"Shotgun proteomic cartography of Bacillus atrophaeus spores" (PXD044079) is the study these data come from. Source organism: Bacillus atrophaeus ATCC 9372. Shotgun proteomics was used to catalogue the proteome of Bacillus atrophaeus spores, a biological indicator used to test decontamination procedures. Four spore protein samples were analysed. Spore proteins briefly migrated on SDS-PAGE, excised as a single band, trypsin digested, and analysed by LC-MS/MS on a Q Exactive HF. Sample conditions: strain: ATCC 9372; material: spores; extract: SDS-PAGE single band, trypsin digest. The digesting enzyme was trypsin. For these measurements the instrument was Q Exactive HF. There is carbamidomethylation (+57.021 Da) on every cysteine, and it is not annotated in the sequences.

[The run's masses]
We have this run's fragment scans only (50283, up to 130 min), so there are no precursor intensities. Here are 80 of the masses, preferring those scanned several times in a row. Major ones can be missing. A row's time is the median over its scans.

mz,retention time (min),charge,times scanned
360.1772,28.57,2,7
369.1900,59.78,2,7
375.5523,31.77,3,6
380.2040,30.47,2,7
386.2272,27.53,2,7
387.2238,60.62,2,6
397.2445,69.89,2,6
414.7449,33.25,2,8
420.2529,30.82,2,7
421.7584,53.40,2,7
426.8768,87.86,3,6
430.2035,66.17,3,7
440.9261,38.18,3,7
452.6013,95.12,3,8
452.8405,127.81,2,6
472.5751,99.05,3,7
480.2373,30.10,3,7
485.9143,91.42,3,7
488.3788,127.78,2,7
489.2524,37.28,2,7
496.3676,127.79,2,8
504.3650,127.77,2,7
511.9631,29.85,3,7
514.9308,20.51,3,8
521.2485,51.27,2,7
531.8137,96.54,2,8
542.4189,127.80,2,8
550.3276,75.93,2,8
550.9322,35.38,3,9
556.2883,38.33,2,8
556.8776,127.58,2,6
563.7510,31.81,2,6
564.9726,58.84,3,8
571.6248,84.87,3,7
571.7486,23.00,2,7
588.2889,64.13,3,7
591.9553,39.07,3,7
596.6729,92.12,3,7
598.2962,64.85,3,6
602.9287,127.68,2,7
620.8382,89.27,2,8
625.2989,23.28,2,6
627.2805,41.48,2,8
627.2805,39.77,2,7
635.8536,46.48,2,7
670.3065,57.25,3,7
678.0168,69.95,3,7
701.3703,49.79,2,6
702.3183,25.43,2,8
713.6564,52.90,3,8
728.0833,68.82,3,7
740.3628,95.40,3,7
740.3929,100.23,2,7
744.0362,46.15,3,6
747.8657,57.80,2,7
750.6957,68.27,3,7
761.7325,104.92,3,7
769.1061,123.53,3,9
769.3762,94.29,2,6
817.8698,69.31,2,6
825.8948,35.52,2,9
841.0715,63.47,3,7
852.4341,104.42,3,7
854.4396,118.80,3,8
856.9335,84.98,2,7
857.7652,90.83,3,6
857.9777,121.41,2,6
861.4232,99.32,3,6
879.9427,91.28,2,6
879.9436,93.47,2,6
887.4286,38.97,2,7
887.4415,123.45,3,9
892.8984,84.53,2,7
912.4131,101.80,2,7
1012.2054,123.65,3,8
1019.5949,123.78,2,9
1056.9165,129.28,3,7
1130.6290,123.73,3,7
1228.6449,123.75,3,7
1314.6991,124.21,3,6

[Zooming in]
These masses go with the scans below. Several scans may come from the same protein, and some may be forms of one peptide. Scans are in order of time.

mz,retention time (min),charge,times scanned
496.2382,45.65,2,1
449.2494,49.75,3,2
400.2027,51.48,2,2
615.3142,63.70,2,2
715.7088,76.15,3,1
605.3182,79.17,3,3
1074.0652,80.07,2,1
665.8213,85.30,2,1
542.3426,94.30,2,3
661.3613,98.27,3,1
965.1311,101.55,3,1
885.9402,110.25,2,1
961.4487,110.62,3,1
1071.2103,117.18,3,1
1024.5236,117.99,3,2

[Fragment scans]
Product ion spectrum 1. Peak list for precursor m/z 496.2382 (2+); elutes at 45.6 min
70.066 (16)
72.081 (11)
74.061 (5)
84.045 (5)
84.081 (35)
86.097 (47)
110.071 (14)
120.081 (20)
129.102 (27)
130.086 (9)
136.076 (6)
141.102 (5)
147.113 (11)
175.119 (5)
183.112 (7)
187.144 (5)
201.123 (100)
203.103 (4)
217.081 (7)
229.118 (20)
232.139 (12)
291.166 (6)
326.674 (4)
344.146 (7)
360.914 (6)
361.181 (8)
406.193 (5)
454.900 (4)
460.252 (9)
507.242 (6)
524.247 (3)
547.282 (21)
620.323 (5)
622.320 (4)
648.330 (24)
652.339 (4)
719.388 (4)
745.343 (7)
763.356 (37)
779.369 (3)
Best match: DLDTSVEGR
Chance of being right: 99%
Peaks accounted for: 72.081 [imm(V)] | 74.061 [imm(T)] | 84.045 [imm(E-H2O)] | 86.097 [imm(L/I)] | 175.119 [y1] | 201.123 [a2] | 217.081 [int. DT] | 229.118 [b2] | 232.139 [y2] | 344.146 [b3] | 361.181 [y3] | 460.252 [y4] | 547.282 [y5] | 648.330 [y6] | 745.343 [y7-H2O] | 763.356 [y7]

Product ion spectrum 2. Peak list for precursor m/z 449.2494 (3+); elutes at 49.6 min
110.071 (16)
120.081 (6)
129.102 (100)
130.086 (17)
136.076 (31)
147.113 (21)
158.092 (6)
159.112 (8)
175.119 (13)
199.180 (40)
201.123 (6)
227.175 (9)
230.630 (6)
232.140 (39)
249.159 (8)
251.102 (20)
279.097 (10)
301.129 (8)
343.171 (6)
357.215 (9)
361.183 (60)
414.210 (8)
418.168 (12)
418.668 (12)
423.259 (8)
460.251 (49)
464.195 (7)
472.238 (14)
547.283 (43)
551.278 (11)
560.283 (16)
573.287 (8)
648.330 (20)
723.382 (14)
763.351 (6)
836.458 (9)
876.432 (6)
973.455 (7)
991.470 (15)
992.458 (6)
Against scan 1, this peptide measures about 354.26 Da heavier. Recurring here: that scan's y1, y2, y3, y4, y5, y6 and y7.
Best match: IIKDLDTSVEGR
Chance of being right: 99%
Peaks accounted for: 158.092 [y1-NH3] | 175.119 [y1] | 199.180 [a2] | 227.175 [b2] | 230.630 [y4++] | 232.140 [y2] | 343.171 [y3-H2O] | 357.215 [int. IKD] | 361.183 [y3] | 460.251 [y4] | 472.238 [int. KDLD] | 547.283 [y5] | 551.278 [y10-H2O++] | 560.283 [y10++] | 648.330 [y6] | 763.351 [y7] | 876.432 [y8] | 973.455 [y9-H2O] | 991.470 [y9]

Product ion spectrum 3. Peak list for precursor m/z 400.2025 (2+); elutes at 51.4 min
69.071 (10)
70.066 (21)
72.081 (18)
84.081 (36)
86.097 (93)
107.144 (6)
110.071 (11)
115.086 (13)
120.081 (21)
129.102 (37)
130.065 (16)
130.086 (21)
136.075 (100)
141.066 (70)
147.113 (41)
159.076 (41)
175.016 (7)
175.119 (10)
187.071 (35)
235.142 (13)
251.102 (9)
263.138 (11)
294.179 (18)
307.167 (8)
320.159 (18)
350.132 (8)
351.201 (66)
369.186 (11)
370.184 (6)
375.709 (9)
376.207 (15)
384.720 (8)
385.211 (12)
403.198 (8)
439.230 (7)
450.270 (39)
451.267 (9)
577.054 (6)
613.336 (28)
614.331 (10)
Best match: ADYVGFK
Chance of being right: 99%
Peaks accounted for: 72.081 [imm(V)] | 84.081 [imm(K-NH3)] | 120.081 [imm(F)] | 129.102 [y1-H2O] | 130.086 [y1-NH3] | 136.075 [imm(Y)] | 147.113 [y1] | 159.076 [a2] | 187.071 [b2] | 235.142 [int. YV-CO] | 263.138 [int. YV] | 294.179 [y2] | 307.167 [y5++] | 320.159 [int. YVG] | 350.132 [b3] | 351.201 [y3] | 450.270 [y4] | 613.336 [y5]

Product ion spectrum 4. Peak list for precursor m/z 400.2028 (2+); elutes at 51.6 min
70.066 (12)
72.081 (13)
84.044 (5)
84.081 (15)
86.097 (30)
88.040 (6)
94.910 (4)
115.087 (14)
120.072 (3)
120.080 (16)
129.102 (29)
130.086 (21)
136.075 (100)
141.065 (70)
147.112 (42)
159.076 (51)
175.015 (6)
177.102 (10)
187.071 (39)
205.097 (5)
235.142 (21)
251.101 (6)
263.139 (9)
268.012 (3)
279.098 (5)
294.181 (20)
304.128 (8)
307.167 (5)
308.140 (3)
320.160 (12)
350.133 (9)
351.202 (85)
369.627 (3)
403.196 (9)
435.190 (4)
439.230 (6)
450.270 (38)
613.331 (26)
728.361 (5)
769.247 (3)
Same precursor as scan 3 and at about the same time. The peaks in common include that scan's b2, b3, y1, y2, y3, y4, y5 and y5++.
Best match: ADYVGFK
Chance of being right: 99%
Peaks accounted for: 72.081 [imm(V)] | 84.081 [imm(K-NH3)] | 88.040 [imm(D)] | 120.080 [imm(F)] | 129.102 [y1-H2O] | 130.086 [y1-NH3] | 136.075 [imm(Y)] | 147.112 [y1] | 159.076 [a2] | 177.102 [int. GF-CO] | 187.071 [b2] | 205.097 [int. GF] | 235.142 [int. YV-CO] | 251.101 [int. DY-CO] | 263.139 [int. YV] | 279.098 [int. DY] | 294.181 [y2] | 307.167 [y5++] | 320.160 [int. YVG] | 350.133 [b3] | 351.202 [y3] | 450.270 [y4] | 613.331 [y5] | 728.361 [y6]

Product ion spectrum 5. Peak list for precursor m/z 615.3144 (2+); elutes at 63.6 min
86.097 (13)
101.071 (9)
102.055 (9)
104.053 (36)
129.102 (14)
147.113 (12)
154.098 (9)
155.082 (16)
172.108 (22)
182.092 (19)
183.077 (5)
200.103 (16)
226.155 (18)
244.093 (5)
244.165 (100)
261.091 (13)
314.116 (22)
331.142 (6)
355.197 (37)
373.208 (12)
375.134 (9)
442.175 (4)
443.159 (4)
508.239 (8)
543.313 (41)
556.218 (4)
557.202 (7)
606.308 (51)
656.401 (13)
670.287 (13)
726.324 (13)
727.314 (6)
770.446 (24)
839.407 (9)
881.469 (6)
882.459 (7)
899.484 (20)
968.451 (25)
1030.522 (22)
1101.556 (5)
Best match: QAMENLGIEPK
Chance of being right: 99%
Peaks accounted for: 86.097 [imm(L/I)] | 101.071 [a1] | 102.055 [imm(E)] | 104.053 [imm(M)] | 129.102 [y1-H2O] | 147.113 [y1] | 172.108 [a2] | 182.092 [b2-H2O] | 183.077 [b2-NH3] | 200.103 [b2] | 226.155 [y2-H2O] | 244.093 [int. EN] | 244.165 [y2] | 261.091 [int. ME] | 314.116 [b3-NH3] | 331.142 [b3] | 355.197 [y3-H2O] | 373.208 [y3] | 375.134 [int. MEN] | 442.175 [b4-H2O] | 443.159 [b4-NH3] | 543.313 [y5] | 556.218 [b5-H2O] | 557.202 [b5-NH3] | 606.308 [p-H2O++] | 656.401 [y6] | 670.287 [b6-NH3] | 726.324 [b7-H2O] | 727.314 [b7-NH3] | 770.446 [y7] | 839.407 [b8-H2O] | 881.469 [y8-H2O] | 882.459 [y8-NH3] | 899.484 [y8] | 968.451 [b9-H2O] | 1030.522 [y9] | 1101.556 [y10]

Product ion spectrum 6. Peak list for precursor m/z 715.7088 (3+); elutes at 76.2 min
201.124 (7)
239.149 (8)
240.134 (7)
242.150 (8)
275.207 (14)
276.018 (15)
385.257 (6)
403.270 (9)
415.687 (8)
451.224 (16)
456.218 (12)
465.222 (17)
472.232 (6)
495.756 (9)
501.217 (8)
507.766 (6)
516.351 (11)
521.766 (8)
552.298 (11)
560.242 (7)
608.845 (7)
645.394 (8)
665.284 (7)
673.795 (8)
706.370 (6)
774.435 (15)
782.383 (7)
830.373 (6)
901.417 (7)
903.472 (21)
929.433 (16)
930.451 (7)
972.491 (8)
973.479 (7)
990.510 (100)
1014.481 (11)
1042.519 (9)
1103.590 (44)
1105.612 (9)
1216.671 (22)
Best match: M[Oxidation]KQD[Dehydrated]IESVLISEEEIQKK
Chance of being right: 65%
Alternative assignments: M[Oxidation]KQDIE[Dehydrated]SVLISEEEIQKK (prob. 10%); M[Oxidation]KQDIES[Dehydrated]VLISEEEIQKK (prob. 10%)
Peaks accounted for, assuming the first: 201.124 [int. IS] | 242.150 [int. IQ] | 275.207 [y2] | 385.257 [y3-H2O] | 403.270 [y3] | 415.687 [b7++] | 456.218 [b8-H2O++] | 465.222 [b8++] | 495.756 [y8++] | 501.217 [b4] | 516.351 [y4] | 521.766 [b9++] | 552.298 [y9++] | 608.845 [y10++] | 645.394 [y5] | 774.435 [y6] | 830.373 [b7] | 903.472 [y7] | 929.433 [b8] | 972.491 [y8-H2O] | 973.479 [y8-NH3] | 990.510 [y8] | 1042.519 [b9] | 1103.590 [y9] | 1216.671 [y10]

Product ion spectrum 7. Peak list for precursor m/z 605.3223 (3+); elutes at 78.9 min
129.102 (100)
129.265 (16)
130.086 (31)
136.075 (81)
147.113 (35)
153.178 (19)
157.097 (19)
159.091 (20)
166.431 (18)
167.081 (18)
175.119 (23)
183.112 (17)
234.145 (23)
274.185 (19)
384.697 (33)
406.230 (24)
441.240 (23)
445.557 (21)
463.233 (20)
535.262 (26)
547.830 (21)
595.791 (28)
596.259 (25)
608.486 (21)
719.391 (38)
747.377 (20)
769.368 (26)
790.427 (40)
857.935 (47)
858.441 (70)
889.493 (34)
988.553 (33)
Best match: VGSMDAHKVVAAIETASK
Chance of being right: 99%
Peaks accounted for: 129.102 [a2] | 130.086 [y1-NH3] | 147.113 [y1] | 157.097 [b2] | 234.145 [y2] | 406.230 [y4] | 463.233 [b9++] | 535.262 [y5] | 719.391 [y7] | 790.427 [y8] | 857.935 [y17++] | 858.441 [y17++ isotope] | 889.493 [y9] | 988.553 [y10]

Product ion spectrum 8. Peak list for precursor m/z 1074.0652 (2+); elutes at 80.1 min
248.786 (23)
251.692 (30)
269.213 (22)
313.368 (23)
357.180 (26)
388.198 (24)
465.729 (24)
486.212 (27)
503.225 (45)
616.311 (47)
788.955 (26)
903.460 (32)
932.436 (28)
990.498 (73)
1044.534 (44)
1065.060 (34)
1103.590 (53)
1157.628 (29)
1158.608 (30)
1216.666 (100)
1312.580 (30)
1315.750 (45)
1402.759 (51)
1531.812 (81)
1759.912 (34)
Best match: MKQDIESVLISEEEIQKK
Chance of being right: 90%
Peaks accounted for: 388.198 [b3] | 503.225 [b4] | 616.311 [b5] | 903.460 [y7] | 990.498 [y8] | 1044.534 [b9] | 1065.060 [p-H2O++] | 1103.590 [y9] | 1157.628 [b10] | 1216.666 [y10] | 1315.750 [y11] | 1402.759 [y12] | 1531.812 [y13] | 1759.912 [y15]

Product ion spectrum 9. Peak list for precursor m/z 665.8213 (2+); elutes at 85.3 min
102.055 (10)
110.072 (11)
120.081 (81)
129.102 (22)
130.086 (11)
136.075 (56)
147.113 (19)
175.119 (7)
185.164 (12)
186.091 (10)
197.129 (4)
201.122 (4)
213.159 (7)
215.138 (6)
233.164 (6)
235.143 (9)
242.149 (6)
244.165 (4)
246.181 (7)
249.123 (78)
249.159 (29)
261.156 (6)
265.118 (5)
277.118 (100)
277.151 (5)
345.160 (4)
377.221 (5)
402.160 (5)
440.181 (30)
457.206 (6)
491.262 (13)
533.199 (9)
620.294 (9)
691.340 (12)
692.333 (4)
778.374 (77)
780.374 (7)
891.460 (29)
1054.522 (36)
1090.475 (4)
Best match: FEYISAENMVK
Chance of being right: 99%
Peaks accounted for: 102.055 [imm(E)] | 120.081 [imm(F)] | 129.102 [y1-H2O] | 130.086 [y1-NH3] | 136.075 [imm(Y)] | 147.113 [y1] | 201.122 [int. IS] | 246.181 [y2] | 249.123 [a2] | 277.118 [b2] | 345.160 [int. NMV] | 377.221 [y3] | 402.160 [int. SAEN] | 440.181 [b3] | 491.262 [y4] | 691.340 [y6] | 778.374 [y7] | 891.460 [y8] | 1054.522 [y9]

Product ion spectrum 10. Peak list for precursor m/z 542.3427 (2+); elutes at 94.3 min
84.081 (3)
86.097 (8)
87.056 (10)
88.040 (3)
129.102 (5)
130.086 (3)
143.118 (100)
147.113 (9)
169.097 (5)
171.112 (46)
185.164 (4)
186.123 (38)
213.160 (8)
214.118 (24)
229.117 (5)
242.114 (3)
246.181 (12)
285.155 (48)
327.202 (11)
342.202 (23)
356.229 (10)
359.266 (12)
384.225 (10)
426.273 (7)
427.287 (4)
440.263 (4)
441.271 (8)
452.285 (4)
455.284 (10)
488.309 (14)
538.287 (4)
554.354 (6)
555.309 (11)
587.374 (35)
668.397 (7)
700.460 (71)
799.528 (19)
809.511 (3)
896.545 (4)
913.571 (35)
Best match: AVNVIVEIVK
Chance of being right: 99%
Peaks accounted for: 84.081 [imm(K-NH3)] | 86.097 [imm(L/I)] | 87.056 [imm(N)] | 129.102 [y1-H2O] | 130.086 [y1-NH3] | 143.118 [a2] | 147.113 [y1] | 171.112 [b2] | 185.164 [int. VI-CO] | 186.123 [int. VN-CO] | 213.160 [int. VI] | 214.118 [int. VN] | 229.117 [int. VE] | 246.181 [y2] | 285.155 [b3] | 327.202 [int. NVI] | 342.202 [int. IVE] | 356.229 [a4] | 359.266 [y3] | 384.225 [b4] | 426.273 [int. VNVI] | 441.271 [int. VIVE] | 455.284 [int. IVEI] | 488.309 [y4] | 587.374 [y5] | 700.460 [y6] | 799.528 [y7] | 896.545 [y8-NH3] | 913.571 [y8]

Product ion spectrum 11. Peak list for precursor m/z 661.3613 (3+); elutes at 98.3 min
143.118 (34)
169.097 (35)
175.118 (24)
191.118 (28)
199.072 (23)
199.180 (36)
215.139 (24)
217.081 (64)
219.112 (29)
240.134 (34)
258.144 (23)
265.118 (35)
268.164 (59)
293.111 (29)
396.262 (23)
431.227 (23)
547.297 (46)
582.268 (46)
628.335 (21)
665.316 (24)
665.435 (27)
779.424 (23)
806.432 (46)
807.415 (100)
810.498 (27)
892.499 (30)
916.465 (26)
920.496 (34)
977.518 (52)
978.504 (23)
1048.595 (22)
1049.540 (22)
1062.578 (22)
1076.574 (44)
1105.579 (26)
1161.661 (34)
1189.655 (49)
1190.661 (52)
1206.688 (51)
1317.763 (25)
Best match: YRNLPYIGVLKPAVYES
Chance of being right: 90%
Peaks accounted for: 217.081 [y2-H2O] | 268.164 [int. PAV] | 396.262 [int. KPAV] | 431.227 [int. PYIG] | 547.297 [b4] | 665.316 [y6] | 807.415 [b6] | 892.499 [a7] | 920.496 [b7] | 977.518 [b8] | 1048.595 [a9] | 1062.578 [y10] | 1076.574 [b9] | 1189.655 [b10] | 1190.661 [b10 isotope] | 1317.763 [b11]

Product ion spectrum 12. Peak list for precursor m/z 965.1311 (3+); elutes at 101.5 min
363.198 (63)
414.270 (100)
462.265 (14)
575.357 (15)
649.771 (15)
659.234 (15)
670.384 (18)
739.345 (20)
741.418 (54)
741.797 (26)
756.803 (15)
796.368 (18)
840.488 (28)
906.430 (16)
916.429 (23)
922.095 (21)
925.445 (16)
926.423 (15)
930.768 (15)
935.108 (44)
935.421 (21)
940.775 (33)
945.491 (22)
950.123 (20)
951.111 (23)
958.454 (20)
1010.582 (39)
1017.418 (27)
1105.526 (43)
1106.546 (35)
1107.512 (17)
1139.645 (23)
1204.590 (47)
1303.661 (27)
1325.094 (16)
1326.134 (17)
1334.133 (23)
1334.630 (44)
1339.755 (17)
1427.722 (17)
Best match: unassigned

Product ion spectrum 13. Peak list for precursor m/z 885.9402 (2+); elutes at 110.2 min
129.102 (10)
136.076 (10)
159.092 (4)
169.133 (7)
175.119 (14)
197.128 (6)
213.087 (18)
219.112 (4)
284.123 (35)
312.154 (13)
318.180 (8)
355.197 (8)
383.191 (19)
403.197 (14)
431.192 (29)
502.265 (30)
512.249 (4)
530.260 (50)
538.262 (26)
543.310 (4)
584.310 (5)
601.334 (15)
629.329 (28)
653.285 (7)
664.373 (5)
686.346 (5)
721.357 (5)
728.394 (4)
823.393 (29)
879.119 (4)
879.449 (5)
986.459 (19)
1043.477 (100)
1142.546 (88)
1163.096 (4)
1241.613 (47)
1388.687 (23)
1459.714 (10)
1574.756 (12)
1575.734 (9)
Best match: VPDAFVVGYGLDYAER
Chance of being right: 99%
Peaks accounted for: 136.076 [imm(Y)] | 169.133 [a2] | 175.119 [y1] | 197.128 [b2] | 213.087 [int. PD] | 219.112 [int. AF] | 284.123 [int. PDA] | 312.154 [b3] | 318.180 [int. AFV] | 355.197 [a4] | 383.191 [b4] | 431.192 [int. PDAF] | 502.265 [a5] | 512.249 [b5-H2O] | 530.260 [b5] | 538.262 [y4] | 601.334 [a6] | 629.329 [b6] | 653.285 [y5] | 721.357 [y13-H2O++] | 728.394 [b7] | 823.393 [y7] | 986.459 [y8] | 1043.477 [y9] | 1142.546 [y10] | 1241.613 [y11] | 1388.687 [y12] | 1459.714 [y13] | 1574.756 [y14]

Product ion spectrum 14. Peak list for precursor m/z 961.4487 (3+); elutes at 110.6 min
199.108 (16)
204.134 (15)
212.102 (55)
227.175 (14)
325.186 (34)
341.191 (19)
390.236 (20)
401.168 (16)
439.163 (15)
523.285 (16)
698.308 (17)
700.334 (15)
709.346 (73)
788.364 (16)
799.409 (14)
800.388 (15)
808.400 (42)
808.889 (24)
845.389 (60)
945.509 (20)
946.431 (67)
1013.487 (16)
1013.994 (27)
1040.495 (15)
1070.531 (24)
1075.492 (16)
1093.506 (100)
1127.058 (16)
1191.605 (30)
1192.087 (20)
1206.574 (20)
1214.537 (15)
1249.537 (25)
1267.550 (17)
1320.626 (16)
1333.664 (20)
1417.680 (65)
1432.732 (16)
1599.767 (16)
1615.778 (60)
Best match: GGTDGSQLSYMGLPTPNIFTGGENFHGK
Chance of being right: 90%
Peaks accounted for: 199.108 [int. PT] | 204.134 [y2] | 212.102 [int. PN] | 325.186 [int. PNI] | 341.191 [y3] | 439.163 [int. SYMG] | 523.285 [int. PTPNI] | 698.308 [b8-H2O] | 700.334 [y13-H2O++] | 709.346 [y13++] | 788.364 [y7] | 808.400 [y15++] | 845.389 [y8] | 946.431 [y9] | 1040.495 [y19++] | 1075.492 [y10-H2O] | 1093.506 [y10] | 1206.574 [y11] | 1249.537 [b13-H2O] | 1267.550 [b13] | 1320.626 [y12] | 1417.680 [y13] | 1615.778 [y15]

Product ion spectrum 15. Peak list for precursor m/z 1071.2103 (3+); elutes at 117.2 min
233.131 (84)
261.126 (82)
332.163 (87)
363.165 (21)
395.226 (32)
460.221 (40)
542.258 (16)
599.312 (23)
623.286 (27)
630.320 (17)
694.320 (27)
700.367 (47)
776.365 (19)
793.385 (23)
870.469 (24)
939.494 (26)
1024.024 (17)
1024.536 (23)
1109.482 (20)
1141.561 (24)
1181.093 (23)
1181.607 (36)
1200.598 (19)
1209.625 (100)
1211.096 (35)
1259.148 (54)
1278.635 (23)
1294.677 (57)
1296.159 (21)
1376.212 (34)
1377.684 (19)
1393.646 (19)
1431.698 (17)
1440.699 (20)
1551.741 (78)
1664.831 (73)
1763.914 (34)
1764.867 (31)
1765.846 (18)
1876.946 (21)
Best match: unidentified

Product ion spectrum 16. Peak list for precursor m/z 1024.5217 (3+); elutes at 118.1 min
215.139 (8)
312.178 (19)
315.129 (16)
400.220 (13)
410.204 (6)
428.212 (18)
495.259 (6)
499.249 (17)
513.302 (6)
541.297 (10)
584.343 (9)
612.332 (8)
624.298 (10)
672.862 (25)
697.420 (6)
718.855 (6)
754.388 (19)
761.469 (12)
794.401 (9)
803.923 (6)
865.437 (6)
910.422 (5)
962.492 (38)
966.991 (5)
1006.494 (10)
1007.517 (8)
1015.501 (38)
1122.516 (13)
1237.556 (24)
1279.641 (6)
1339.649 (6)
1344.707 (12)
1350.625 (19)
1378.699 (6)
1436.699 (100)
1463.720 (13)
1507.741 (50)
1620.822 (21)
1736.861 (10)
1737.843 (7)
Best match: no confident match

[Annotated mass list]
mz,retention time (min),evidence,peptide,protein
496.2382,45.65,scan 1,DLDTSVEGR,Hypoxanthine phosphoribosyltransferase (A0ABN3ZKK4)
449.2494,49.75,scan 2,IIKDLDTSVEGR,Hypoxanthine phosphoribosyltransferase (A0ABN3ZKK4)
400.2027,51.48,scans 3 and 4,ADYVGFK,Hypoxanthine phosphoribosyltransferase (A0ABN3ZKK4)
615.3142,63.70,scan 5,QAMENLGIEPK,pepT
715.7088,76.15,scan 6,M[Oxidation]KQD[Dehydrated]IESVLISEEEIQKK (site uncertain),Hypoxanthine phosphoribosyltransferase (A0ABN3ZKK4)
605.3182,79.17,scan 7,VGSMDAHKVVAAIETASK,hutP
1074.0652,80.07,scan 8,MKQDIESVLISEEEIQKK,Hypoxanthine phosphoribosyltransferase (A0ABN3ZKK4)
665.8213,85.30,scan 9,FEYISAENMVK,pepT
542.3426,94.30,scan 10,AVNVIVEIVK,pepT
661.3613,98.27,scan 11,YRNLPYIGVLKPAVYES,Hypoxanthine phosphoribosyltransferase (A0ABN3ZKK4)
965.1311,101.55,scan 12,no label,-
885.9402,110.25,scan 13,VPDAFVVGYGLDYAER,Hypoxanthine phosphoribosyltransferase (A0ABN3ZKK4)
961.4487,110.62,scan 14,GGTDGSQLSYMGLPTPNIFTGGENFHGK,pepT
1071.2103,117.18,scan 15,no label,-
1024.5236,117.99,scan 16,no label,-

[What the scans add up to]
- Scans 1, 2, 3, 4, 6, 8, 11 and 13: 6 peptides of Hypoxanthine phosphoribosyltransferase (BATR1942_18950, A0ABN3ZKK4). These scans cover residues 1-18, 81-92 and 140-179 of its 179 residues.
- Scans 5, 9, 10 and 14: 4 peptides of Peptidase T (pepT, A0ABM5M2F4). These scans cover residues 340-350 and 356-404 of its 410 residues.